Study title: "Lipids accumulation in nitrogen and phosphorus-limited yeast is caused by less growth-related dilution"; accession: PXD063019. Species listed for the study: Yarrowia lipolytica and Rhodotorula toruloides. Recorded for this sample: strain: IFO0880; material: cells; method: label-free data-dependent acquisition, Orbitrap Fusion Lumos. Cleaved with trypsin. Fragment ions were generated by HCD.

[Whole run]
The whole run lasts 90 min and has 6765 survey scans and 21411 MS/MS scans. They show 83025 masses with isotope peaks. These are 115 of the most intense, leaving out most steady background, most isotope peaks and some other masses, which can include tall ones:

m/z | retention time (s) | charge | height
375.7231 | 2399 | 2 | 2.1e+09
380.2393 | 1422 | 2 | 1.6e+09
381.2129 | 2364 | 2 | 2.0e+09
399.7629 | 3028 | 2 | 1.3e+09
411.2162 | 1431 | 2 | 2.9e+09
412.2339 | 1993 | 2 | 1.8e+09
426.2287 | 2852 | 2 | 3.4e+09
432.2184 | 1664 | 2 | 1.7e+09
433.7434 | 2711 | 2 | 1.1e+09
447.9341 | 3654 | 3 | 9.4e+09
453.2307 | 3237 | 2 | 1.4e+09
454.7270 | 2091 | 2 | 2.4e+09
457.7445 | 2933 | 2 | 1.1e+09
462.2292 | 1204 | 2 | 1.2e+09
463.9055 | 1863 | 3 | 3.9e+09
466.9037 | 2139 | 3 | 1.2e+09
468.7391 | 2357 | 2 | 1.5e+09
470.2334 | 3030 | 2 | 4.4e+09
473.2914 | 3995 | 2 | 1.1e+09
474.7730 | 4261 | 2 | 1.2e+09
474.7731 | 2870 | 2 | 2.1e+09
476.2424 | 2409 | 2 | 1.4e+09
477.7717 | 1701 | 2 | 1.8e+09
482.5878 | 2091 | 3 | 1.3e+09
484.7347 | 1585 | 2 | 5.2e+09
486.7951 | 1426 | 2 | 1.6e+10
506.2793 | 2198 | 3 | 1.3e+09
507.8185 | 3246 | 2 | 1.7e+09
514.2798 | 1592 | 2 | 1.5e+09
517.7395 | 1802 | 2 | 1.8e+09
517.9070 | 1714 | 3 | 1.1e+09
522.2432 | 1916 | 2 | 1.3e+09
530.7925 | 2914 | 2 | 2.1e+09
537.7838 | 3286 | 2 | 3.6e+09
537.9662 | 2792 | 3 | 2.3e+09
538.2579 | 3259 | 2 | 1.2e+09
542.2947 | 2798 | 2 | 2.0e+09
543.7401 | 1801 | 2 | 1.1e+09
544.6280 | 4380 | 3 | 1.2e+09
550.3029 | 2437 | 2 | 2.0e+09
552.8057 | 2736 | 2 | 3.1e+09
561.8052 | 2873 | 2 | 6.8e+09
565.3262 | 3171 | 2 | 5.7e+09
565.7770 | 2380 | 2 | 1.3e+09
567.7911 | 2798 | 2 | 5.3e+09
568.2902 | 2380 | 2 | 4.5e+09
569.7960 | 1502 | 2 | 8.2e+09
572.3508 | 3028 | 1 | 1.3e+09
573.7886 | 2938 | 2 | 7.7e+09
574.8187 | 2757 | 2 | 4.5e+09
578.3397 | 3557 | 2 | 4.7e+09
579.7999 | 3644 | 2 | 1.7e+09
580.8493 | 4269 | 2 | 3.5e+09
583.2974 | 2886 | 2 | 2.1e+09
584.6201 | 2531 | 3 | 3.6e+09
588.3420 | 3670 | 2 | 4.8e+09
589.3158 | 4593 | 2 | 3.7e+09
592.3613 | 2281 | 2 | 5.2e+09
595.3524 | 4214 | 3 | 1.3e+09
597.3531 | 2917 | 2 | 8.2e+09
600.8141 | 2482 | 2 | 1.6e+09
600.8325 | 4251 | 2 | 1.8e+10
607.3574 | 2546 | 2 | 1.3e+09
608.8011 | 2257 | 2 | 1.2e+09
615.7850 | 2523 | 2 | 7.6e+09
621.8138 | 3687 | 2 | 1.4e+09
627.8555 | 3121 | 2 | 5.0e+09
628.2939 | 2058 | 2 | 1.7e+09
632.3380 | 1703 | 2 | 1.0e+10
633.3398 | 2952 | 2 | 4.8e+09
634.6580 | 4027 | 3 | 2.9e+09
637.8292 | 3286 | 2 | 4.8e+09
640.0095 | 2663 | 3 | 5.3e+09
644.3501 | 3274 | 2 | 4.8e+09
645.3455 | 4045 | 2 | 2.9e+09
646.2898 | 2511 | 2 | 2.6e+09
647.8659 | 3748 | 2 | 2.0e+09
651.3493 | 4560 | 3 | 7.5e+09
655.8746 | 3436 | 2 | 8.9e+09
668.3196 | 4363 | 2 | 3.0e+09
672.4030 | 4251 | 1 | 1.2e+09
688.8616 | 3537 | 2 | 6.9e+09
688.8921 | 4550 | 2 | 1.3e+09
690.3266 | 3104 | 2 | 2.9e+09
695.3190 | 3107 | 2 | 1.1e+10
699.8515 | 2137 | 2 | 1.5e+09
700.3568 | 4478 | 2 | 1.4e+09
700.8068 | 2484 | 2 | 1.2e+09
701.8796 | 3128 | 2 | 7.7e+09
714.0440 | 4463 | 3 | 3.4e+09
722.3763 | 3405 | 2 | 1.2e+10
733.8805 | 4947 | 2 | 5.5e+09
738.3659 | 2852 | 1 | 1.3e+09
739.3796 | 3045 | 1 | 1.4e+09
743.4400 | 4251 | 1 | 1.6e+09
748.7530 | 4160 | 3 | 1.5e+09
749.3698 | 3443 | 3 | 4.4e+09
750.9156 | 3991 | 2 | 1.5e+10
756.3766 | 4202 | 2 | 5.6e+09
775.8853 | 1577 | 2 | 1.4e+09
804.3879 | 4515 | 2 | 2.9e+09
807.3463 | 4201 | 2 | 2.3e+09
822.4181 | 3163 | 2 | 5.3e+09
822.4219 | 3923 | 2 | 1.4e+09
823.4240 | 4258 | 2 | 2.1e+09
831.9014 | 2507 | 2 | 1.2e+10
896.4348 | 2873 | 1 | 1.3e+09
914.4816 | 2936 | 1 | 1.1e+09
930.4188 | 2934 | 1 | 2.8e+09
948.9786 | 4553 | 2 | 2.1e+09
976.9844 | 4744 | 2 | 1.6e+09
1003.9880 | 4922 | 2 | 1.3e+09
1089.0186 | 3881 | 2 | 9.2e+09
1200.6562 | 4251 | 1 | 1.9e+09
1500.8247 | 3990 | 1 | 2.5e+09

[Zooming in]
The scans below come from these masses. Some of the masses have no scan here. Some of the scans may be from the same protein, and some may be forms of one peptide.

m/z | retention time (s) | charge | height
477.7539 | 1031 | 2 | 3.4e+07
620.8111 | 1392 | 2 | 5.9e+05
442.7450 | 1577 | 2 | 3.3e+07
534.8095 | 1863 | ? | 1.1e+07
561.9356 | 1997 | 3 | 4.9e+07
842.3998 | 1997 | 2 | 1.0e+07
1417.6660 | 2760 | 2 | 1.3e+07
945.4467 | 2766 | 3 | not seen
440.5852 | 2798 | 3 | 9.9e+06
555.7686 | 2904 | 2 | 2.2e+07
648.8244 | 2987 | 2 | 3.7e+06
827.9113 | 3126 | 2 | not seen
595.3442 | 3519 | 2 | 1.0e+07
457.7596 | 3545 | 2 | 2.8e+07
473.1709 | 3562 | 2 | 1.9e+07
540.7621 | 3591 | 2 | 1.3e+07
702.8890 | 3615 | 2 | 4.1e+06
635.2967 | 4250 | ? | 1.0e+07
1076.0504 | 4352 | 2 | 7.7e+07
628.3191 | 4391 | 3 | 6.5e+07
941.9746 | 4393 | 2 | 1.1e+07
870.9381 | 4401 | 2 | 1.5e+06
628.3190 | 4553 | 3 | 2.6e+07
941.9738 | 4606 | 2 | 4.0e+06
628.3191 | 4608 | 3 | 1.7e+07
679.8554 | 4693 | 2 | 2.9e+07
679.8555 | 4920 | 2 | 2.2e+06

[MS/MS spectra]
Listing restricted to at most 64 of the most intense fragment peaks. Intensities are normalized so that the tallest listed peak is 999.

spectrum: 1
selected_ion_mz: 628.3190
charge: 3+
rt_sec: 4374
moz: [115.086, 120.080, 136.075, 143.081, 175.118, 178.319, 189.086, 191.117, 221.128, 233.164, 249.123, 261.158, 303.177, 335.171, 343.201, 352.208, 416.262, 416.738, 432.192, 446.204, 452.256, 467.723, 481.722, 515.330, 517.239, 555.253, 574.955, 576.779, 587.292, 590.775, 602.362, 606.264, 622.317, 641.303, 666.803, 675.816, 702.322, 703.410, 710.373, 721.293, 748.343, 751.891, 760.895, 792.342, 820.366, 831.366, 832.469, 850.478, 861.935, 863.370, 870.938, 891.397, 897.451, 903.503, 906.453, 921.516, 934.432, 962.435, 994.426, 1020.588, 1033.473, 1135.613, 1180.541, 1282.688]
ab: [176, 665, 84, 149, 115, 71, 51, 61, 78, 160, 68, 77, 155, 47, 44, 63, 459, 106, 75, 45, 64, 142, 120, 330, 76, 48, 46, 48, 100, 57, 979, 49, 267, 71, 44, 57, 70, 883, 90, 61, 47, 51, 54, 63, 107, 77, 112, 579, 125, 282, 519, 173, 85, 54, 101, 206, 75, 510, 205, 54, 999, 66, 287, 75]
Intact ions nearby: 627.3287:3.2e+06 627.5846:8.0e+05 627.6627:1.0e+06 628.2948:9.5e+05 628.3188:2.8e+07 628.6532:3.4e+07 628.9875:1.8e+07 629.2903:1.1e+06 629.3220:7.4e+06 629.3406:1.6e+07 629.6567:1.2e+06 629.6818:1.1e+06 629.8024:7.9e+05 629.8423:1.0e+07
Explained peaks: 115.09 (a2), 120.08 (imm(F)), 136.08 (imm(Y)), 143.08 (b2), 175.12 (y1), 189.09 (internal TS), 221.13 (internal FT-CO), 249.12 (internal FT), 303.18 (y2), 343.20 (y6-H2O^2), 352.21 (y6^2), 416.26 (y3), 416.74 (y7-H2O^2), 432.19 (b8^2), 446.20 (b5-H2O), 452.26 (y8-H2O^2), 481.72 (b9^2), 515.33 (y4), 517.24 (b10^2), 590.78 (b11^2), 602.36 (y5), 622.32 (p-H2O^3), 641.30 (b12^2), 675.82 (b13-H2O^2), 703.41 (y6), 710.37 (y12^2), 748.34 (b7), 751.89 (y13-H2O^2), 760.90 (y13^2), 832.47 (y7-H2O), 850.48 (y7), 861.94 (y15-H2O^2), 863.37 (b8), 870.94 (y15^2), 897.45 (y16-H2O^2), 903.50 (y8-H2O), 906.45 (y16^2), 921.52 (y8), 962.44 (b9), 1020.59 (y9), 1033.47 (b10), 1135.61 (y10), 1180.54 (b11), 1282.69 (y11)
Candidates, best first:
1. AAGYTHFDVAFTSVLQR	99%
Source protein: Phosphoglycerate mutase (FGENESH: predicted gene_11.198, A0A0K3CRQ8)

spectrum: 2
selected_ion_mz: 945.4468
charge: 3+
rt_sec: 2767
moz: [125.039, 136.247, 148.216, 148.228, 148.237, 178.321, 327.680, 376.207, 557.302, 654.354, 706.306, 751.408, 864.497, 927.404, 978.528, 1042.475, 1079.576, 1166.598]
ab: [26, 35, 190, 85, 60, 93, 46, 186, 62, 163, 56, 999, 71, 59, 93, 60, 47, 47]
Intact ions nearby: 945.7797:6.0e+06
Explained peaks: 327.68 (y6^2), 376.21 (y7^2), 557.30 (y5), 654.35 (y6), 751.41 (y7), 864.50 (y8), 978.53 (y9), 1079.58 (y10), 1166.60 (y11)
Candidates, best first:
1. QGQSEANGPTGANGAAADASTNLPPPDVAR	60%
Source protein: BY PROTMAP: gi|647399240|emb|CDR43805.1| RHTO0S08e06018g1_1 [Rhodosporidium toruloides] (FGENESH: predicted gene_5.502, A0A0K3CIN7), if the peptide is right

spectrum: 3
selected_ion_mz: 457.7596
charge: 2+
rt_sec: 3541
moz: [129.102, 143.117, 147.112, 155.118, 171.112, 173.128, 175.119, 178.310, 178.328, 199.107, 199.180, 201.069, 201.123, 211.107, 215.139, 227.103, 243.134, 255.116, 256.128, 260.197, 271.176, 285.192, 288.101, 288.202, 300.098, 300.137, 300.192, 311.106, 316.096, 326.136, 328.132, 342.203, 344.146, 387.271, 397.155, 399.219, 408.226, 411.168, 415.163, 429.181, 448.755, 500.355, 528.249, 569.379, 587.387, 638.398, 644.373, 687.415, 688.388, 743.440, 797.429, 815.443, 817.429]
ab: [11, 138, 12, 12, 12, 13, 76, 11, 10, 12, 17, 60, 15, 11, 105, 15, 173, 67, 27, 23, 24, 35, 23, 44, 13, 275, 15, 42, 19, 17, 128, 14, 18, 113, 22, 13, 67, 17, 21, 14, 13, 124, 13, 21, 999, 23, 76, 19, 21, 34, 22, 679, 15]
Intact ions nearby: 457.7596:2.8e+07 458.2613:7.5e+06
Explained peaks: 173.13 (internal SL-CO), 175.12 (y1), 201.12 (internal SL), 271.18 (y2-NH3), 285.19 (y5-H2O^2), 288.10 (internal C(+125.05)S-CO), 288.20 (y2), 300.14 (a2), 300.19 (internal SLV), 316.10 (internal C(+125.05)S), 328.13 (b2), 387.27 (y3), 397.16 (b3-H2O), 399.22 (y6-H2O^2), 408.23 (y6^2), 411.17 (internal C(+125.05)SL-H2O), 415.16 (b3), 429.18 (internal C(+125.05)SL), 448.76 (p-H2O^2), 500.36 (y4), 528.25 (b4), 569.38 (y5-H2O), 587.39 (y5), 797.43 (y6-H2O), 815.44 (y6)
Candidates, best first:
1. VC(+125.05)SLVLR	99%
Source protein: phosphoserine transaminase (FGENESH: predicted gene_7.280, A0A0K3CE89)

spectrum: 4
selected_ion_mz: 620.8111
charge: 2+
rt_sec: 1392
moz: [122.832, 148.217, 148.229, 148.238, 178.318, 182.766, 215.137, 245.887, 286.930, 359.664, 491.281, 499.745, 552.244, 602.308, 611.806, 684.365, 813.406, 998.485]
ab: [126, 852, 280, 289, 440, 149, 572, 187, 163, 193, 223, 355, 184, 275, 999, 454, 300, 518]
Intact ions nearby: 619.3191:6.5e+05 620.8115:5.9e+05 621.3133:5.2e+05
Explained peaks: 215.14 (a2), 499.75 (y9^2), 611.81 (p-H2O^2), 684.37 (y6), 813.41 (y7), 998.49 (y9)
Candidates, best first:
1. EIGQEGLETHK	90%
Source protein: Phosphoglycerate mutase (FGENESH: predicted gene_11.198, A0A0K3CRQ8)

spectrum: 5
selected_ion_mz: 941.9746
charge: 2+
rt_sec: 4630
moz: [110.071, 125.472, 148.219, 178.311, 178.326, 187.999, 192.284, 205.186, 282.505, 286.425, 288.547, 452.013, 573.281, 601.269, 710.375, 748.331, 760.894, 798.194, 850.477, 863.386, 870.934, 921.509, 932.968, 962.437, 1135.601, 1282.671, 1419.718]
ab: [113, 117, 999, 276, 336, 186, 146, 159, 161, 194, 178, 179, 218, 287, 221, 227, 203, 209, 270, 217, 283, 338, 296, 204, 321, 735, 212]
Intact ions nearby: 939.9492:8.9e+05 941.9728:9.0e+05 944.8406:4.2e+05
Same neutral mass as scan 1, in a different charge state, but 4 min later. Shared peaks include scan 1's b9, y7, y8, y10, y11, y12^2, y13^2 and y15^2.
Explained peaks: 110.07 (imm(H)), 601.27 (b6), 710.38 (y12^2), 748.33 (b7), 760.89 (y13^2), 850.48 (y7), 870.93 (y15^2), 921.51 (y8), 932.97 (p-H2O^2), 962.44 (b9), 1135.60 (y10), 1282.67 (y11), 1419.72 (y12)
Candidates, best first:
1. AAGYTHFDVAFTSVLQR	90%
Source protein: Phosphoglycerate mutase (FGENESH: predicted gene_11.198, A0A0K3CRQ8)

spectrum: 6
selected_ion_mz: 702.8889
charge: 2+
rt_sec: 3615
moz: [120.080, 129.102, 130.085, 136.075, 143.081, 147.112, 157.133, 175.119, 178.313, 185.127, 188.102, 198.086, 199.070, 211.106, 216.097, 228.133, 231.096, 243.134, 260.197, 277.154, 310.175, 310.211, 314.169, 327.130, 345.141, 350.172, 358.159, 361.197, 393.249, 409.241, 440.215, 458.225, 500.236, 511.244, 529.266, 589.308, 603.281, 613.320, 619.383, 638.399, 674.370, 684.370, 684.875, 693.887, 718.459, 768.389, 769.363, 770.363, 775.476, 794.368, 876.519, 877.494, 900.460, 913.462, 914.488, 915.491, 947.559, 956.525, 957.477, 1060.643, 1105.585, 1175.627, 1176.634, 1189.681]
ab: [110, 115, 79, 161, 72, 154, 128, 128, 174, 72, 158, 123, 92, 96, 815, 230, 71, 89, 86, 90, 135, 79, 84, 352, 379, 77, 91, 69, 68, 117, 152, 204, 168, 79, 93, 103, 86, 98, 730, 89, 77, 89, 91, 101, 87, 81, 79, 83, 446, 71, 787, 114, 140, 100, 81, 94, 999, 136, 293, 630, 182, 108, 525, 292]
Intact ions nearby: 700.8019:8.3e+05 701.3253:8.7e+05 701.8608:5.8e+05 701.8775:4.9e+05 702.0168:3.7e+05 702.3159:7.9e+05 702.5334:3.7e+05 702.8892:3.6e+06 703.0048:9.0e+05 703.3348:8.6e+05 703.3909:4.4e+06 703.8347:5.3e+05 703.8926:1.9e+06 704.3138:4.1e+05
Explained peaks: 129.10 (y1-H2O), 130.09 (y1-NH3), 136.08 (imm(Y)), 147.11 (y1), 157.13 (internal LA-CO), 185.13 (internal LA), 188.10 (a2), 198.09 (b2-H2O), 199.07 (b2-NH3), 216.10 (b2), 231.10 (internal TE), 243.13 (internal EL), 310.18 (y2), 310.21 (internal VPI), 314.17 (internal ELA), 327.13 (b3-H2O), 345.14 (b3), 409.24 (y3), 440.22 (b4-H2O), 458.23 (b4), 511.24 (b5-H2O), 529.27 (b5), 619.38 (y5), 693.89 (p-H2O^2), 718.46 (y6), 768.39 (b8-H2O), 769.36 (b8-NH3), 775.48 (y7), 876.52 (y8), 947.56 (y9), 1060.64 (y10), 1189.68 (y11)
Candidates, best first:
1. NTELATGVPIVYK	99%
Source protein: Phosphoglycerate mutase (FGENESH: predicted gene_11.198, A0A0K3CRQ8)

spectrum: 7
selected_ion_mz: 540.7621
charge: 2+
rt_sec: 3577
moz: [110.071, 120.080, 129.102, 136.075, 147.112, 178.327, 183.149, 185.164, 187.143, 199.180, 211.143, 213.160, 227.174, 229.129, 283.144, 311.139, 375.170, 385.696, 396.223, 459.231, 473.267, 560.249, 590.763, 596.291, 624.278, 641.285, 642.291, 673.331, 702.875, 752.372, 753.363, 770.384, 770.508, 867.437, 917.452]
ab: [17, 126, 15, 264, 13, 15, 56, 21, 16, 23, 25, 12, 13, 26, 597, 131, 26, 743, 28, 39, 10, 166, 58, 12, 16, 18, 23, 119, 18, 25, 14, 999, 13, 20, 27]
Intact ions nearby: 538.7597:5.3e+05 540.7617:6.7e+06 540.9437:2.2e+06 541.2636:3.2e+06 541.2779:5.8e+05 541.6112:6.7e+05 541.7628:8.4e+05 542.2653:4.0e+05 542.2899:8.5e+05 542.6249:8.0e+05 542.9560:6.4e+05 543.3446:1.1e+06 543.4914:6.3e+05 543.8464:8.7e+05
Explained peaks: 120.08 (imm(F)), 129.10 (y1-H2O), 136.08 (imm(Y)), 147.11 (y1), 183.15 (internal PL-CO), 211.14 (internal PL), 283.14 (a2), 311.14 (b2), 375.17 (y2), 385.70 (y6^2), 396.22 (internal PLGQ), 459.23 (y7^2), 560.25 (y4), 624.28 (internal PLGQC(+125.05)), 673.33 (y5), 753.36 (y6-NH3), 770.38 (y6), 917.45 (y7)
Candidates, best first:
1. YFPLGQC(+125.05)K	99%
Source protein: BY PROTMAP: gi|647399240|emb|CDR43805.1| RHTO0S08e06018g1_1 [Rhodosporidium toruloides] (FGENESH: predicted gene_5.502, A0A0K3CIN7)

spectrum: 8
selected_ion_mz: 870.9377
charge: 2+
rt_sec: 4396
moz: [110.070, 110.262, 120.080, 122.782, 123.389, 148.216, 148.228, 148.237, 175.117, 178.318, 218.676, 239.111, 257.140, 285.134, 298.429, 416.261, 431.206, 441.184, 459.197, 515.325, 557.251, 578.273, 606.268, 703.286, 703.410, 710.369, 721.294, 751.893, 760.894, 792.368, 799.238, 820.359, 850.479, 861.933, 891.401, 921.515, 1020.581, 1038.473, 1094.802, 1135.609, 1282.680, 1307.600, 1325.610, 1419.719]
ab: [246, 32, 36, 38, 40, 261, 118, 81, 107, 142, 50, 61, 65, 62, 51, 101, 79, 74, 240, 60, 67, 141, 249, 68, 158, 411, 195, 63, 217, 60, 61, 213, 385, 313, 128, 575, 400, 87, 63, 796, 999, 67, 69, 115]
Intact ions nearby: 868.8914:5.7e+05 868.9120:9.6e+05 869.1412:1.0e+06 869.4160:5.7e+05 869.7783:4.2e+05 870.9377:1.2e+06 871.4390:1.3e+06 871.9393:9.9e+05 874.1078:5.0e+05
Compared with scan 5, the neutral mass is about 142.07 Da lighter. Shared peaks include scan 5's y7, y8, y10, y11, y12, y12^2 and y13^2. Shifted by that mass: that scan's b6 to 459.20 (b4 here), b7 to 606.27 (b5 here), b9 to 820.36 (b7 here).
Explained peaks: 110.07 (imm(H)), 120.08 (imm(F)), 175.12 (y1), 239.11 (internal TH), 257.14 (internal HF-CO), 285.13 (internal HF), 416.26 (y3), 431.21 (a4), 441.18 (b4-H2O), 459.20 (b4), 515.33 (y4), 578.27 (a5), 606.27 (b5), 703.29 (b6-H2O), 703.41 (y6), 710.37 (y12^2), 721.29 (b6), 751.89 (y13-H2O^2), 760.89 (y13^2), 792.37 (a7), 820.36 (b7), 850.48 (y7), 861.93 (p-H2O^2), 891.40 (b8), 921.52 (y8), 1020.58 (y9), 1038.47 (b9), 1135.61 (y10), 1282.68 (y11), 1307.60 (b12-H2O), 1325.61 (b12), 1419.72 (y12)
Candidates, best first:
1. GYTHFDVAFTSVLQR	99%
Source protein: Phosphoglycerate mutase (FGENESH: predicted gene_11.198, A0A0K3CRQ8)

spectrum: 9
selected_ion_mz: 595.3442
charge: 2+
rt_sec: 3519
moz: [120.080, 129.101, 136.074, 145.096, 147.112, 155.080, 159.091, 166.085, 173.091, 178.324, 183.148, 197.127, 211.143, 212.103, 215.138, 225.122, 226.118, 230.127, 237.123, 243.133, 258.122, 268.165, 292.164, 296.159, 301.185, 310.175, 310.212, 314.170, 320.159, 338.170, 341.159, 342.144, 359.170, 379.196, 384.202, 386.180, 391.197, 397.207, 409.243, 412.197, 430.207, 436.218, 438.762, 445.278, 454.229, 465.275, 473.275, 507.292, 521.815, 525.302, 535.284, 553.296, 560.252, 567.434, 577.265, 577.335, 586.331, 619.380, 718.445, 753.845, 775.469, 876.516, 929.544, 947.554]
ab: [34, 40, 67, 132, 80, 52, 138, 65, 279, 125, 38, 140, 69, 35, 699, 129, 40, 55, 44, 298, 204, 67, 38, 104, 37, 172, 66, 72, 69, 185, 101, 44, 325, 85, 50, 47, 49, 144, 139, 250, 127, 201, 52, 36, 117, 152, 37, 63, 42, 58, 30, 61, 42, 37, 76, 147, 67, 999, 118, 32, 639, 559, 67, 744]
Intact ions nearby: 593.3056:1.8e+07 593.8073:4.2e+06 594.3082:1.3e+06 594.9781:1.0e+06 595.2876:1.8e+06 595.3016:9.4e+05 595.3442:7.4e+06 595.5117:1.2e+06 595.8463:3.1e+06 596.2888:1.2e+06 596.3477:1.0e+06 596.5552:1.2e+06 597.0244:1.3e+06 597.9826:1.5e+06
Relative to scan 6, the neutral mass is about 215.09 Da lighter. The peaks in common include that scan's y1, y2, y3, y5, y6, y7, y8 and y9. Moved by the same mass: scan 6's b4 to 243.13 (b2 here), b5 to 314.17 (b3 here).
Explained peaks: 129.10 (y1-H2O), 136.07 (imm(Y)), 145.10 (internal AT-CO), 147.11 (y1), 155.08 (internal AT-H2O), 173.09 (internal AT), 183.15 (internal PI-CO), 197.13 (internal VP), 211.14 (internal PI), 215.14 (a2), 225.12 (b2-H2O), 243.13 (b2), 292.16 (y2-H2O), 296.16 (b3-H2O), 310.18 (y2), 310.21 (internal VPI), 314.17 (b3), 397.21 (b4-H2O), 409.24 (y3), 438.76 (y8^2), 454.23 (b5-H2O), 465.28 (y9-H2O^2), 473.28 (internal PIVY), 521.82 (y10-H2O^2), 553.30 (b6-H2O), 619.38 (y5), 718.45 (y6), 775.47 (y7), 876.52 (y8), 929.54 (y9-H2O), 947.55 (y9)
Candidates, best first:
1. ELATGVPIVYK	99%
Source protein: Phosphoglycerate mutase (FGENESH: predicted gene_11.198, A0A0K3CRQ8)

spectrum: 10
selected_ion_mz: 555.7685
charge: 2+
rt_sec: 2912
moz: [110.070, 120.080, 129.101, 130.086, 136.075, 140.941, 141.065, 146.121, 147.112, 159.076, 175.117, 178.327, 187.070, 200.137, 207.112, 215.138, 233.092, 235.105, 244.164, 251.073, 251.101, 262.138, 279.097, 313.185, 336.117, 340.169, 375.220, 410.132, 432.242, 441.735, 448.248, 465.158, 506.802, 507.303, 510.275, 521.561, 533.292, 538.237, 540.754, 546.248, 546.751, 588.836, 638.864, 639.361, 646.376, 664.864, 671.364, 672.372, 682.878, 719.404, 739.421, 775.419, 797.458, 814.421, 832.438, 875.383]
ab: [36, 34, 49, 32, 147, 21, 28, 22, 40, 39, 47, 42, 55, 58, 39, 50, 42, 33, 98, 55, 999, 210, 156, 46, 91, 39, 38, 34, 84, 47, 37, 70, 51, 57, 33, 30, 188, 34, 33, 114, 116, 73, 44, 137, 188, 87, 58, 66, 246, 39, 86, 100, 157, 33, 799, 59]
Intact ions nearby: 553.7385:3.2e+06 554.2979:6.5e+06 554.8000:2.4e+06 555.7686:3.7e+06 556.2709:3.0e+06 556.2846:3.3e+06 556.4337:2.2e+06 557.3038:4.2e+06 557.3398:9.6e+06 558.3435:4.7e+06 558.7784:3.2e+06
Explained peaks: 129.10 (y1-H2O), 130.09 (y1-NH3), 136.08 (imm(Y)), 141.07 (internal TG-H2O), 147.11 (y1), 159.08 (internal TG), 187.07 (internal GE), 215.14 (internal LT), 251.10 (a2), 262.14 (y2), 279.10 (b2), 336.12 (b3), 375.22 (y3), 432.24 (y4), 465.16 (b4), 533.29 (y5), 646.38 (y6), 775.42 (y7), 814.42 (y8-H2O), 832.44 (y8)
Candidates, best first:
1. DYGELTGLN(+0.98)K	99%
Source protein: Phosphoglycerate mutase (FGENESH: predicted gene_11.198, A0A0K3CRQ8)

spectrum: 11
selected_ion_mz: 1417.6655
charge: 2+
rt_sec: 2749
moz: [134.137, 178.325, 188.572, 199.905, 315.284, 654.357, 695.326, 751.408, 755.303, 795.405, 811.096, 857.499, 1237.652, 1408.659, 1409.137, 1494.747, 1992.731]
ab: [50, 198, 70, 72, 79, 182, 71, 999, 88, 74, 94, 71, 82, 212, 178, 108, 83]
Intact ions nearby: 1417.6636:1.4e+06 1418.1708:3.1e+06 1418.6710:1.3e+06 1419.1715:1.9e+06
Explained peaks: 654.36 (y6), 751.41 (y7), 755.30 (b8-NH3), 1237.65 (y12), 1408.66 (p-H2O^2), 1409.14 (p-NH3^2), 1494.75 (y15)
Candidates, best first:
1. QGQSEANGPTGANGAAADASTNLPPPDVAR	60%
Source protein: BY PROTMAP: gi|647399240|emb|CDR43805.1| RHTO0S08e06018g1_1 [Rhodosporidium toruloides] (FGENESH: predicted gene_5.502, A0A0K3CIN7), if the peptide is right

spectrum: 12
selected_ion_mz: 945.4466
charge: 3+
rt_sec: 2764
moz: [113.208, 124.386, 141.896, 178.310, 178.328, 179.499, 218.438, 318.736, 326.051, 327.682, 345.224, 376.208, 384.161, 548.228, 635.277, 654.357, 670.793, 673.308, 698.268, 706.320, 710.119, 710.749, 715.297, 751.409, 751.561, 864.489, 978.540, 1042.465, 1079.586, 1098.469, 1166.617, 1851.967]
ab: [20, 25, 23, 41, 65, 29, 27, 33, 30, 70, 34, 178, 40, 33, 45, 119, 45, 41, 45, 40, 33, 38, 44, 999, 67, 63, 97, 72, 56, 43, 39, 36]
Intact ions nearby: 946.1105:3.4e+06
Explained peaks: 327.68 (y6^2), 345.22 (y3), 376.21 (y7^2), 654.36 (y6), 698.27 (b7-NH3), 715.30 (b7), 751.41 (y7), 864.49 (y8), 978.54 (y9), 1079.59 (y10), 1166.62 (y11)
Candidates, best first:
1. QGQSEANGPTGANGAAADASTNLPPPDVAR	90%
Source protein: BY PROTMAP: gi|647399240|emb|CDR43805.1| RHTO0S08e06018g1_1 [Rhodosporidium toruloides] (FGENESH: predicted gene_5.502, A0A0K3CIN7)

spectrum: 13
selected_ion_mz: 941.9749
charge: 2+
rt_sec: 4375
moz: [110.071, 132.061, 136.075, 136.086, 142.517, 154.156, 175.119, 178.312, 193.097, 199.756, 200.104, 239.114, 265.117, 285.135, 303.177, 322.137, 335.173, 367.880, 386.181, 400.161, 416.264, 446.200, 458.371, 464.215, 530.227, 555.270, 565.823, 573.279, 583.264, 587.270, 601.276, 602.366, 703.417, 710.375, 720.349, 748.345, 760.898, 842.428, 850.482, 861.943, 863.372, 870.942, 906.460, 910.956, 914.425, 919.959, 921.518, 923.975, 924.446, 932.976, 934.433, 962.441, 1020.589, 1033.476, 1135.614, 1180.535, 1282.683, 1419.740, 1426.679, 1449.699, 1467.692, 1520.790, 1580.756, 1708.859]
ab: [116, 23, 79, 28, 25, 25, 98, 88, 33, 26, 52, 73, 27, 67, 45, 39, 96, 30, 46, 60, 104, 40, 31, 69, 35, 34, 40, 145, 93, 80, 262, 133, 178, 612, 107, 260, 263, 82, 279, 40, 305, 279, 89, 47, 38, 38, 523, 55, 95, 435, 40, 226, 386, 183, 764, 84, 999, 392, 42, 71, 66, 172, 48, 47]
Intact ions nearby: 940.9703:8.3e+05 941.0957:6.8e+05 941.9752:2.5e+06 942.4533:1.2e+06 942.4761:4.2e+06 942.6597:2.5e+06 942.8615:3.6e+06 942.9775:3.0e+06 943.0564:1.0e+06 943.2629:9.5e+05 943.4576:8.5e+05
The same neutral mass as scan 1, in a different charge state and at about the same time. Recurring here: scan 1's y8, y9, y10, y11, y12^2, y13^2, y15^2 and y16^2.
Explained peaks: 110.07 (imm(H)), 136.08 (imm(Y)), 175.12 (y1), 200.10 (b3), 239.11 (internal TH), 265.12 (internal YT), 285.14 (internal HF), 303.18 (y2), 386.18 (internal THF), 400.16 (internal HFD), 416.26 (y3), 446.20 (b5-H2O), 464.22 (b5), 573.28 (a6), 583.26 (b6-H2O), 601.28 (b6), 602.37 (y5), 703.42 (y6), 710.38 (y12^2), 720.35 (a7), 748.35 (b7), 760.90 (y13^2), 842.43 (y14^2), 850.48 (y7), 861.94 (y15-H2O^2), 863.37 (b8), 870.94 (y15^2), 906.46 (y16^2), 921.52 (y8), 932.98 (p-H2O^2), 962.44 (b9), 1020.59 (y9), 1033.48 (b10), 1135.61 (y10), 1180.54 (b11), 1282.68 (y11), 1419.74 (y12), 1449.70 (b14-H2O), 1467.69 (b14), 1520.79 (y13)
Candidates, best first:
1. AAGYTHFDVAFTSVLQR	99%
Source protein: Phosphoglycerate mutase (FGENESH: predicted gene_11.198, A0A0K3CRQ8)

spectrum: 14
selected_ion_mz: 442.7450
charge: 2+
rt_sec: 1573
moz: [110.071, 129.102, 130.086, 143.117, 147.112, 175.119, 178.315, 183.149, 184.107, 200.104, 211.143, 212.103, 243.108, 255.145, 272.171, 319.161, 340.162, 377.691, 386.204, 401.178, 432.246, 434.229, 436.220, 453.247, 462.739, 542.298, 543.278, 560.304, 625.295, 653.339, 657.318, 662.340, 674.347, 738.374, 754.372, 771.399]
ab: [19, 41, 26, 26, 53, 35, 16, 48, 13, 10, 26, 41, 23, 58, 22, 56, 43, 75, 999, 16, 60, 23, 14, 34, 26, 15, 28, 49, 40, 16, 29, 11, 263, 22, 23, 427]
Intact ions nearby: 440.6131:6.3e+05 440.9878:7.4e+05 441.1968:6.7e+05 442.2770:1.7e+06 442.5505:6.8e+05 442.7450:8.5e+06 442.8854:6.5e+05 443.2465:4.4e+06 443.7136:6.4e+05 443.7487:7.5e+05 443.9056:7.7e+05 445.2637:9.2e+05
Explained peaks: 129.10 (y1-H2O), 130.09 (y1-NH3), 147.11 (y1), 183.15 (a2), 184.11 (internal PN-CO), 211.14 (b2), 212.10 (internal PN), 243.11 (internal NQ), 319.16 (y3), 340.16 (internal PNQ), 377.69 (y7-NH3^2), 386.20 (y7^2), 432.25 (y4), 434.23 (p-NH3^2), 436.22 (b4-NH3), 453.25 (b4), 542.30 (y5-H2O), 543.28 (y5-NH3), 560.30 (y5), 625.30 (internal PNQLGD), 657.32 (y6-NH3), 674.35 (y6), 738.37 (b7), 754.37 (y7-NH3), 771.40 (y7)
Candidates, best first:
1. LPNQLGDK	99%
Source protein: BY PROTMAP: gi|472582658|gb|EMS20336.1| 3-methyl-2-oxobutanoate hydroxymethyltransferase [Rhodosporidium toruloides NP11] gi|647399021|emb|CDR43385.1| RHTO0S08e01156g1_1 [Rhodosporidium toruloides] (FGENESH: predicted gene_5.303, A0A0K3CEB1)

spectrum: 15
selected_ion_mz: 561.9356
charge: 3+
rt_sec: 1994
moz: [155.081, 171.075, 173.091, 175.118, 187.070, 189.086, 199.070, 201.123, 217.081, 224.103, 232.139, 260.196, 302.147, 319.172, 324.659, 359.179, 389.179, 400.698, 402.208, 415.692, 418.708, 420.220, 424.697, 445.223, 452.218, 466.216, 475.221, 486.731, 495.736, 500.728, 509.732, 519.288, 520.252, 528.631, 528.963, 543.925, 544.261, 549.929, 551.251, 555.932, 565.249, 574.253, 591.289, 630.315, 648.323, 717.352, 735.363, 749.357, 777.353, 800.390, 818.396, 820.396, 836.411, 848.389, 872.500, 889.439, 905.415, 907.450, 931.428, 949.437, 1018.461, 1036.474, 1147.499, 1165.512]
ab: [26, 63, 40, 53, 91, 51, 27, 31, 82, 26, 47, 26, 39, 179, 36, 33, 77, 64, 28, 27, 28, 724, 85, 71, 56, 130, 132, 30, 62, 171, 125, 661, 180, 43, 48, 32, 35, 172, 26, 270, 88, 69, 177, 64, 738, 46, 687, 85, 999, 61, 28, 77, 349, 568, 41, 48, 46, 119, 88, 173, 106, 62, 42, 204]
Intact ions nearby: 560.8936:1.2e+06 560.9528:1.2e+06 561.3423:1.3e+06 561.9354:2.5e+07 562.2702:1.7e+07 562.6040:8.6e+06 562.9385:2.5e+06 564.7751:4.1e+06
Explained peaks: 155.08 (internal AT-H2O), 171.08 (internal TS-H2O), 173.09 (internal AT), 175.12 (y1), 187.07 (internal DA), 189.09 (internal TS), 199.07 (internal TD-H2O), 201.12 (internal VT), 217.08 (internal TD), 232.14 (y2), 302.15 (y3-NH3), 319.17 (y3), 324.66 (b6^2), 359.18 (y7-H2O^2), 389.18 (b7^2), 402.21 (y4-H2O), 415.69 (b8-H2O^2), 418.71 (y8^2), 420.22 (y4), 424.70 (b8^2), 445.22 (y9-H2O^2), 466.22 (b9-H2O^2), 475.22 (b9^2), 509.73 (b10-H2O^2), 519.29 (y5), 520.25 (b4), 555.93 (p-H2O^3), 591.29 (b5), 630.32 (y6-H2O), 717.35 (y7-H2O), 735.36 (y7), 749.36 (a7), 777.35 (b7), 818.40 (y8-H2O), 820.40 (a8), 836.41 (y8), 848.39 (b8), 889.44 (y9-H2O), 907.45 (y9), 931.43 (b9-H2O), 949.44 (b9), 1018.46 (b10-H2O), 1036.47 (b10), 1147.50 (b11-H2O), 1165.51 (b11)
Candidates, best first:
1. RFTDAGEATSEVTSGR	99%
Source protein: BY PROTMAP: gi|472582658|gb|EMS20336.1| 3-methyl-2-oxobutanoate hydroxymethyltransferase [Rhodosporidium toruloides NP11] gi|647399021|emb|CDR43385.1| RHTO0S08e01156g1_1 [Rhodosporidium toruloides] (FGENESH: predicted gene_5.303, A0A0K3CEB1)

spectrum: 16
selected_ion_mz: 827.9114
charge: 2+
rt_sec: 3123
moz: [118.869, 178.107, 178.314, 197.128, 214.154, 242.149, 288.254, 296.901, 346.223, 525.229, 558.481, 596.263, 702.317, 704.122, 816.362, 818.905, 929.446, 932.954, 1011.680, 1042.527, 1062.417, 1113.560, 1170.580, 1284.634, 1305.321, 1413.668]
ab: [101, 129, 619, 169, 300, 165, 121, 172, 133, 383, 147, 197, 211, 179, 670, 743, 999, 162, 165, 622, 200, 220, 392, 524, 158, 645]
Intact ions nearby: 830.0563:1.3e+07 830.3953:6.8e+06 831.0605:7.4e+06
Explained peaks: 214.15 (a2), 242.15 (b2), 525.23 (b5-NH3), 596.26 (b6-NH3), 702.32 (y6), 816.36 (y7), 818.91 (p-H2O^2), 929.45 (y8), 1042.53 (y9), 1113.56 (y10), 1170.58 (y11), 1284.63 (y12), 1413.67 (y13)
Candidates, best first:
1. QLENGAILNGGYSYR	99%
Source protein: BY PROTMAP: gi|647399240|emb|CDR43805.1| RHTO0S08e06018g1_1 [Rhodosporidium toruloides] (FGENESH: predicted gene_5.502, A0A0K3CIN7)

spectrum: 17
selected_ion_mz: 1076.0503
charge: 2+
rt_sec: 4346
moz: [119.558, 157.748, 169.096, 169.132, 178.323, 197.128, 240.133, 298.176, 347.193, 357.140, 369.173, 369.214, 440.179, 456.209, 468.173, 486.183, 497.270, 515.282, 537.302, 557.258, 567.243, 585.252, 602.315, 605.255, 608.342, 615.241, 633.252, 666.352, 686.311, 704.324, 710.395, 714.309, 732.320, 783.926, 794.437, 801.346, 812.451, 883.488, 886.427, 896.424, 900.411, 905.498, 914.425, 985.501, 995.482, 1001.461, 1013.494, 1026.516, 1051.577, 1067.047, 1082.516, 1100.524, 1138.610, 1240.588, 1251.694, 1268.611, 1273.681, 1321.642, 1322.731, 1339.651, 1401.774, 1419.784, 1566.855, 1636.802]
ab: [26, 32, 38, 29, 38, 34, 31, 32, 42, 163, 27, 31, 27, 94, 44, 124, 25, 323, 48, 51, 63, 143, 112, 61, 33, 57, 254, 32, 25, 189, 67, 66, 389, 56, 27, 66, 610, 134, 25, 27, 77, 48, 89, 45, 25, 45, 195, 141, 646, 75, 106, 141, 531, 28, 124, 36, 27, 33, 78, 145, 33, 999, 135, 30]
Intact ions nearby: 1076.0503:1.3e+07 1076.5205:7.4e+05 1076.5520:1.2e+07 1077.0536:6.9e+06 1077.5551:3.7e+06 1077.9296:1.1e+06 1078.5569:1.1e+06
Explained peaks: 169.10 (internal PA), 169.13 (a2), 197.13 (b2), 240.13 (internal PAA), 298.18 (internal LSP), 347.19 (y3), 357.14 (internal PSGD), 369.21 (internal PALS), 456.21 (b5), 486.18 (internal PSGDE), 497.27 (y5-H2O), 515.28 (y5), 537.30 (internal PALSPA), 557.26 (a6), 567.24 (b6-H2O), 585.25 (b6), 602.32 (y6), 633.25 (internal PSGDEF), 704.32 (a7), 710.40 (y15^2), 714.31 (b7-H2O), 732.32 (b7), 783.93 (y16^2), 794.44 (y8-H2O), 812.45 (y8), 883.49 (y9), 900.41 (b9), 985.50 (a10), 995.48 (b10-H2O), 1013.49 (b10), 1026.52 (y21^2), 1051.58 (y11), 1067.05 (p-H2O^2), 1082.52 (b11-H2O), 1100.52 (b11), 1138.61 (y12), 1251.69 (y13), 1268.61 (b13), 1321.64 (b14-H2O), 1322.73 (y14), 1339.65 (b14), 1401.77 (y15-H2O), 1419.78 (y15), 1566.86 (y16)
Candidates, best first:
1. VPSGDEFPALSPAAPLSPAAEK	99%
Source protein: BY PROTMAP: gi|647399240|emb|CDR43805.1| RHTO0S08e06018g1_1 [Rhodosporidium toruloides] (FGENESH: predicted gene_5.502, A0A0K3CIN7)

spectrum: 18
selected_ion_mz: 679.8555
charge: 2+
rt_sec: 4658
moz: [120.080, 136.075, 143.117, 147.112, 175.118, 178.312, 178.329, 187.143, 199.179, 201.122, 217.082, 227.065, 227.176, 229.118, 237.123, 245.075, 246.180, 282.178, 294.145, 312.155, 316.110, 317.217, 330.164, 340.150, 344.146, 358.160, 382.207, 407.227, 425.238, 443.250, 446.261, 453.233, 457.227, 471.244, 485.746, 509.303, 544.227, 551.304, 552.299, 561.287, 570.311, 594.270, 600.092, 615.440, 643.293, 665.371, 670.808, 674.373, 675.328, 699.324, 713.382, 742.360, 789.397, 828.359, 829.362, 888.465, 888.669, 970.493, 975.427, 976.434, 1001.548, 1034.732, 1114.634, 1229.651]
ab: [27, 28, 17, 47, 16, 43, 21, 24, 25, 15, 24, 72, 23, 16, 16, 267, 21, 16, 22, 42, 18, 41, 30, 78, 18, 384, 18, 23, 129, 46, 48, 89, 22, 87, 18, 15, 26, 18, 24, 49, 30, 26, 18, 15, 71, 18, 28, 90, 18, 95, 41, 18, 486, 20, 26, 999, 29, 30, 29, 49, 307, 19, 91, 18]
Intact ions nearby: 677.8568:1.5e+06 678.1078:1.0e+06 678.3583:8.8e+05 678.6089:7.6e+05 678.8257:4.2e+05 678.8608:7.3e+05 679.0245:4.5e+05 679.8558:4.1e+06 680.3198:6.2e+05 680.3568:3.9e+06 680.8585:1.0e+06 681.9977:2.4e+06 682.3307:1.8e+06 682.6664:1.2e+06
Explained peaks: 147.11 (y1), 199.18 (internal LI-CO), 201.12 (internal DL-CO), 217.08 (a2), 227.07 (b2-H2O), 227.18 (internal LI), 229.12 (internal DL), 245.08 (b2), 246.18 (y2), 316.11 (internal DEA), 317.22 (y3), 330.16 (a3), 340.15 (b3-H2O), 344.15 (internal DLD), 358.16 (b3), 443.25 (a4), 446.26 (y4), 453.23 (b4-H2O), 471.24 (b4), 552.30 (b5-H2O), 561.29 (y5), 570.31 (b5), 674.37 (y6), 789.40 (y7), 888.47 (y8), 1001.55 (y9), 1114.63 (y10), 1229.65 (y11)
Candidates, best first:
1. EDLIVDLDEAVK	99%
Source protein: phosphoserine transaminase (FGENESH: predicted gene_7.280, A0A0K3CE89)

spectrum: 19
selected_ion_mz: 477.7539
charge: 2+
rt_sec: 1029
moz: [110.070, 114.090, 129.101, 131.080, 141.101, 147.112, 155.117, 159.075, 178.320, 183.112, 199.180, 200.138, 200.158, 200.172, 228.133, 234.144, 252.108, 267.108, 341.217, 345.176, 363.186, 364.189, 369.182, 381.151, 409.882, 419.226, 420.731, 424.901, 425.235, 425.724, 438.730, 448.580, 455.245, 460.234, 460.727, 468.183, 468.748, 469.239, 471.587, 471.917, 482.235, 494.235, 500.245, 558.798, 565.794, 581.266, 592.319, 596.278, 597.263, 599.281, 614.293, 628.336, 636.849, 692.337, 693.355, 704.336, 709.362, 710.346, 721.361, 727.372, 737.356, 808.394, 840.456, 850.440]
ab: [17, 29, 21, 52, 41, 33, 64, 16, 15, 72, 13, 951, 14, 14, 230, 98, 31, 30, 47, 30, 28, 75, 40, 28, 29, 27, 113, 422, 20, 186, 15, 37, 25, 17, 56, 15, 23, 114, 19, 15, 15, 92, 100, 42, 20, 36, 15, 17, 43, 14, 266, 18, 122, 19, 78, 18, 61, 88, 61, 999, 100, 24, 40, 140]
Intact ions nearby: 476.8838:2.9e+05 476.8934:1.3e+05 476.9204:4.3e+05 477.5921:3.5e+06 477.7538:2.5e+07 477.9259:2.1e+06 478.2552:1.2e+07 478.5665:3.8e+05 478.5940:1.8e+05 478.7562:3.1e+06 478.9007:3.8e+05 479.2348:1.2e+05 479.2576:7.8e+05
Explained peaks: 110.07 (imm(H)), 129.10 (y1-H2O), 147.11 (y1), 200.14 (a2), 228.13 (b2), 234.14 (y2), 252.11 (internal NH), 267.11 (internal HE), 341.22 (b3), 345.18 (y3-H2O), 363.19 (y3), 364.19 (y6^2), 381.15 (internal NHE), 420.73 (y7^2), 468.18 (internal NHES), 468.75 (p-H2O^2), 469.24 (p-NH3^2), 482.24 (y4-H2O), 494.24 (internal LNHE), 500.25 (y4), 592.32 (b5), 596.28 (y5-H2O), 597.26 (y5-NH3), 614.29 (y5), 704.34 (b6-NH3), 709.36 (y6-H2O), 710.35 (y6-NH3), 721.36 (b6), 727.37 (y6), 808.39 (b7), 840.46 (y7)
Candidates, best first:
1. NILNHESK	99%
Source protein: Phosphoglycerate mutase (FGENESH: predicted gene_11.198, A0A0K3CRQ8)

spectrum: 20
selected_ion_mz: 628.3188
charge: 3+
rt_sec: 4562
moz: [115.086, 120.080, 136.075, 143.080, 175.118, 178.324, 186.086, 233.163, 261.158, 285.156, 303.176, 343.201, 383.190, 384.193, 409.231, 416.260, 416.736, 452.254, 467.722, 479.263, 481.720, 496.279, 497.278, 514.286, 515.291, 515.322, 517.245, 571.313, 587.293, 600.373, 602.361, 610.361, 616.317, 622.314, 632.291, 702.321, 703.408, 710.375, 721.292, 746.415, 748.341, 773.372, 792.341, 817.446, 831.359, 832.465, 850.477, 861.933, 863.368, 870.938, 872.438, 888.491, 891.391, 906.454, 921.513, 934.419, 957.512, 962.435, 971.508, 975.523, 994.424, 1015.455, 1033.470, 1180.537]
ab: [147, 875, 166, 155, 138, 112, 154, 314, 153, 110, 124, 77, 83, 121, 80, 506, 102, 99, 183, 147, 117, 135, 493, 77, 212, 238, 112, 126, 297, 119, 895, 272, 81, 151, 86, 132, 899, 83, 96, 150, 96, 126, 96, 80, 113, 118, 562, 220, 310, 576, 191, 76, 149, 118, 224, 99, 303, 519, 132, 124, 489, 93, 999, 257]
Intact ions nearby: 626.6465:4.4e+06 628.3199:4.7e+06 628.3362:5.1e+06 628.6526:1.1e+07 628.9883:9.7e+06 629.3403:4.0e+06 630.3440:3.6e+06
Same neutral mass as scan 5, in a different charge state. The peaks in common include that scan's b7, b9, y7, y8, y12^2 and y15^2.
Explained peaks: 115.09 (a2), 120.08 (imm(F)), 136.08 (imm(Y)), 143.08 (b2), 175.12 (y1), 303.18 (y2), 343.20 (y6-H2O^2), 416.26 (y3), 416.74 (y7-H2O^2), 452.25 (y8-H2O^2), 481.72 (b9^2), 602.36 (y5), 622.31 (p-H2O^3), 632.29 (b12-H2O^2), 703.41 (y6), 710.38 (y12^2), 748.34 (b7), 832.47 (y7-H2O), 850.48 (y7), 861.93 (y15-H2O^2), 863.37 (b8), 870.94 (y15^2), 906.45 (y16^2), 921.51 (y8), 962.44 (b9), 1015.46 (b10-H2O), 1033.47 (b10), 1180.54 (b11)
Candidates, best first:
1. AAGYTHFDVAFTSVLQR	99%
Source protein: Phosphoglycerate mutase (FGENESH: predicted gene_11.198, A0A0K3CRQ8)

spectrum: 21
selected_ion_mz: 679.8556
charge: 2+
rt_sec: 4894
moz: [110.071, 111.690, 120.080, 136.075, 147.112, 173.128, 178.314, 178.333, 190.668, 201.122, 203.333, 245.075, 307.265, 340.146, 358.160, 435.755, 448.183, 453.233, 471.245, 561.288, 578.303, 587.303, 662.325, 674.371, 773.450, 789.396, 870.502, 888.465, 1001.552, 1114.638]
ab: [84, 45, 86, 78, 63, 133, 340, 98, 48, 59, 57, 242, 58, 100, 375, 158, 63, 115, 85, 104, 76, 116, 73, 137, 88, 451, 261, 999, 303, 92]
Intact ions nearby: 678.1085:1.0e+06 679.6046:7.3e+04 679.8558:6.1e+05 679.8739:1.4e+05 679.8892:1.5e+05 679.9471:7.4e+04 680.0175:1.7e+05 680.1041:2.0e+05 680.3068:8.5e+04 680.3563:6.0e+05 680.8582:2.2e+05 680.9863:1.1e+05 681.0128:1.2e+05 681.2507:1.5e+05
The same precursor as scan 18, but 4 min later. Shared peaks include scan 18's b4, y1, y5, y6, y7, y8, y9 and y10.
Explained peaks: 147.11 (y1), 245.08 (b2), 340.15 (b3-H2O), 358.16 (b3), 453.23 (b4-H2O), 471.25 (b4), 561.29 (y5), 674.37 (y6), 789.40 (y7), 888.47 (y8), 1001.55 (y9), 1114.64 (y10)
Candidates, best first:
1. EDLIVDLDEAVK	99%
Source protein: phosphoserine transaminase (FGENESH: predicted gene_7.280, A0A0K3CE89)

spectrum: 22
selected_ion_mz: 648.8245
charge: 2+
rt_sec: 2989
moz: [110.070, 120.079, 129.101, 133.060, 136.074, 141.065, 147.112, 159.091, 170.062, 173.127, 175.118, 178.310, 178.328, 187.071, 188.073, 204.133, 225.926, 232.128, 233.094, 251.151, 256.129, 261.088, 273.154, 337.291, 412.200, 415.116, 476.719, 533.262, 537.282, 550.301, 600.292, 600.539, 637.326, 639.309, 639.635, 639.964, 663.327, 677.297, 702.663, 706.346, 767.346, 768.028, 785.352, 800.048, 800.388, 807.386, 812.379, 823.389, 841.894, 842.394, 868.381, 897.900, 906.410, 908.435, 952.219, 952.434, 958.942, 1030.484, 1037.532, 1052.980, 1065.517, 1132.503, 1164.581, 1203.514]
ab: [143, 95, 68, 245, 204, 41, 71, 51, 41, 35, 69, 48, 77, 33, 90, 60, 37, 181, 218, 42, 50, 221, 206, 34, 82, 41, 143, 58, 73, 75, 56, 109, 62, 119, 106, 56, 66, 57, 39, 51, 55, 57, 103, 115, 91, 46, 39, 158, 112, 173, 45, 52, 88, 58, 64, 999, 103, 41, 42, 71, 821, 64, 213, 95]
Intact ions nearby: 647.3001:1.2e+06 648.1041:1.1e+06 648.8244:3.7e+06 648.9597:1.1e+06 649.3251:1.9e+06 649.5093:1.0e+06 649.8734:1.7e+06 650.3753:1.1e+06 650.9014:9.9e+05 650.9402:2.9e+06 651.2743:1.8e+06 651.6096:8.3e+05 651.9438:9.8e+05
Explained peaks: 110.07 (imm(H)), 133.06 (y1), 187.07 (internal EG), 232.13 (y2), 251.15 (b2), 412.20 (b8^2), 476.72 (b9^2), 533.26 (b10^2), 550.30 (b5), 637.33 (b6), 823.39 (b8), 952.43 (b9), 1065.52 (b10), 1164.58 (b11)
Candidates, best first:
1. HLEGLSGEEIVN	99%
Source protein: Phosphoglycerate mutase (FGENESH: predicted gene_11.198, A0A0K3CRQ8)

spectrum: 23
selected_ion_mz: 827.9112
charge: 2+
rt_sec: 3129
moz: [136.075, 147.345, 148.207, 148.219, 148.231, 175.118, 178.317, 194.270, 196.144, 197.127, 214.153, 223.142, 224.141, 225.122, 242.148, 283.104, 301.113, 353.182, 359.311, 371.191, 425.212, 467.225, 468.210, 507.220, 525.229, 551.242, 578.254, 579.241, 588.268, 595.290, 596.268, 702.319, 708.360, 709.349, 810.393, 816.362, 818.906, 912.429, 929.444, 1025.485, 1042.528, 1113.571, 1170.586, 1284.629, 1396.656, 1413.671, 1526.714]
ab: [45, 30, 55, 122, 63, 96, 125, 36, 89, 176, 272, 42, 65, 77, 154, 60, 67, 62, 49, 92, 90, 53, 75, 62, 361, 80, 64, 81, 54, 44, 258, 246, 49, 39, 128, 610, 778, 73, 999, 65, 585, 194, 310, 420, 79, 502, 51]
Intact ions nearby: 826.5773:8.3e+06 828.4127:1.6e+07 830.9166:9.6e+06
The same precursor as scan 16 and at about the same time. Shared peaks include scan 16's y6, y7, y8, y9, y10, y11, y12 and y13.
Explained peaks: 136.08 (imm(Y)), 175.12 (y1), 214.15 (a2), 224.14 (b2-H2O), 225.12 (b2-NH3), 242.15 (b2), 283.10 (internal ENG-H2O), 301.11 (internal ENG), 353.18 (b3-H2O), 371.19 (b3), 425.21 (y3), 467.23 (b4-H2O), 468.21 (b4-NH3), 525.23 (b5-NH3), 596.27 (b6-NH3), 702.32 (y6), 708.36 (b7-H2O), 709.35 (b7-NH3), 816.36 (y7), 818.91 (p-H2O^2), 929.44 (y8), 1042.53 (y9), 1113.57 (y10), 1170.59 (y11), 1284.63 (y12), 1396.66 (y13-NH3), 1413.67 (y13)
Candidates, best first:
1. QLENGAILNGGYSYR	99%
Source protein: BY PROTMAP: gi|647399240|emb|CDR43805.1| RHTO0S08e06018g1_1 [Rhodosporidium toruloides] (FGENESH: predicted gene_5.502, A0A0K3CIN7)

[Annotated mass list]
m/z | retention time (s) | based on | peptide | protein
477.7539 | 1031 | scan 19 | NILNHESK | Phosphoglycerate mutase (A0A0K3CRQ8)
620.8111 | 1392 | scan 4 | EIGQEGLETHK | Phosphoglycerate mutase (A0A0K3CRQ8)
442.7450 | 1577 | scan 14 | LPNQLGDK | BY PROTMAP: gi|472582658|gb|EMS20336.1| 3-methyl-2-oxobutanoate hydroxymethyltransferase [Rhodosporidium toruloides NP11] gi|647399021|emb|CDR43385.1| RHTO0S08e01156g1_1 [Rhodosporidium toruloides] (A0A0K3CEB1)
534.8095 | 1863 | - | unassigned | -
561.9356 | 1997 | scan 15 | RFTDAGEATSEVTSGR | BY PROTMAP: gi|472582658|gb|EMS20336.1| 3-methyl-2-oxobutanoate hydroxymethyltransferase [Rhodosporidium toruloides NP11] gi|647399021|emb|CDR43385.1| RHTO0S08e01156g1_1 [Rhodosporidium toruloides] (A0A0K3CEB1)
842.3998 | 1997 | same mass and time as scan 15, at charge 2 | RFTDAGEATSEVTSGR | BY PROTMAP: gi|472582658|gb|EMS20336.1| 3-methyl-2-oxobutanoate hydroxymethyltransferase [Rhodosporidium toruloides NP11] gi|647399021|emb|CDR43385.1| RHTO0S08e01156g1_1 [Rhodosporidium toruloides] (A0A0K3CEB1)
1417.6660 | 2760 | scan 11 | QGQSEANGPTGANGAAADASTNLPPPDVAR (uncertain) | BY PROTMAP: gi|647399240|emb|CDR43805.1| RHTO0S08e06018g1_1 [Rhodosporidium toruloides] (A0A0K3CIN7), if the peptide is right
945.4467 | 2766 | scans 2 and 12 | QGQSEANGPTGANGAAADASTNLPPPDVAR | BY PROTMAP: gi|647399240|emb|CDR43805.1| RHTO0S08e06018g1_1 [Rhodosporidium toruloides] (A0A0K3CIN7)
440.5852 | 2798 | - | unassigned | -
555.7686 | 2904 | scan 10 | DYGELTGLN(+0.98)K | Phosphoglycerate mutase (A0A0K3CRQ8)
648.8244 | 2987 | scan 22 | HLEGLSGEEIVN | Phosphoglycerate mutase (A0A0K3CRQ8)
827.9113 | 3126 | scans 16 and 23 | QLENGAILNGGYSYR | BY PROTMAP: gi|647399240|emb|CDR43805.1| RHTO0S08e06018g1_1 [Rhodosporidium toruloides] (A0A0K3CIN7)
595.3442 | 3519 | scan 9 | ELATGVPIVYK | Phosphoglycerate mutase (A0A0K3CRQ8)
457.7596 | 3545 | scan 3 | VC(+125.05)SLVLR | phosphoserine transaminase (A0A0K3CE89)
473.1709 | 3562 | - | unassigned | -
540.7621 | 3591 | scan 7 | YFPLGQC(+125.05)K | BY PROTMAP: gi|647399240|emb|CDR43805.1| RHTO0S08e06018g1_1 [Rhodosporidium toruloides] (A0A0K3CIN7)
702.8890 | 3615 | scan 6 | NTELATGVPIVYK | Phosphoglycerate mutase (A0A0K3CRQ8)
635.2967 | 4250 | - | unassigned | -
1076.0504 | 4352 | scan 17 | VPSGDEFPALSPAAPLSPAAEK | BY PROTMAP: gi|647399240|emb|CDR43805.1| RHTO0S08e06018g1_1 [Rhodosporidium toruloides] (A0A0K3CIN7)
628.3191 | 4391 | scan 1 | AAGYTHFDVAFTSVLQR | Phosphoglycerate mutase (A0A0K3CRQ8)
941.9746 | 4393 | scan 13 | AAGYTHFDVAFTSVLQR | Phosphoglycerate mutase (A0A0K3CRQ8)
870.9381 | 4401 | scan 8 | GYTHFDVAFTSVLQR | Phosphoglycerate mutase (A0A0K3CRQ8)
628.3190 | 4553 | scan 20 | AAGYTHFDVAFTSVLQR | Phosphoglycerate mutase (A0A0K3CRQ8)
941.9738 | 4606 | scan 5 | AAGYTHFDVAFTSVLQR | Phosphoglycerate mutase (A0A0K3CRQ8)
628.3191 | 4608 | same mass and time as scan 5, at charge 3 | AAGYTHFDVAFTSVLQR | Phosphoglycerate mutase (A0A0K3CRQ8)
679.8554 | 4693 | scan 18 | EDLIVDLDEAVK | phosphoserine transaminase (A0A0K3CE89)
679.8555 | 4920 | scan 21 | EDLIVDLDEAVK | phosphoserine transaminase (A0A0K3CE89)

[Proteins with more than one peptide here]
- Scans 1, 4, 5, 6, 8, 9, 10, 13, 19, 20 and 22: 8 peptides of Phosphoglycerate mutase (FGENESH: predicted gene_11.198, A0A0K3CRQ8). These scans cover residues 50-66, 77-87, 95-104, 173-196 and 207-214 of its 214 residues.
- Scans 3, 18 and 21: 2 peptides of phosphoserine transaminase (FGENESH: predicted gene_7.280, A0A0K3CE89). These scans cover residues 251-262 and 294-300 of its 420 residues.
- Scans 7, 12, 16, 17 and 23: 4 peptides of BY PROTMAP: gi|647399240|emb|CDR43805.1| RHTO0S08e06018g1_1 [Rhodosporidium toruloides] (FGENESH: predicted gene_5.502, A0A0K3CIN7). These scans cover residues 51-80, 86-93, 509-523 and 680-701 of its 867 residues. Scans 2 and 11 may belong here too.
- Scans 14 and 15: 2 peptides of BY PROTMAP: gi|472582658|gb|EMS20336.1| 3-methyl-2-oxobutanoate hydroxymethyltransferase [Rhodosporidium toruloides NP11] gi|647399021|emb|CDR43385.1| RHTO0S08e01156g1_1 [Rhodosporidium toruloides] (FGENESH: predicted gene_5.303, A0A0K3CEB1). These scans cover residues 221-236 and 573-580 of its 688 residues.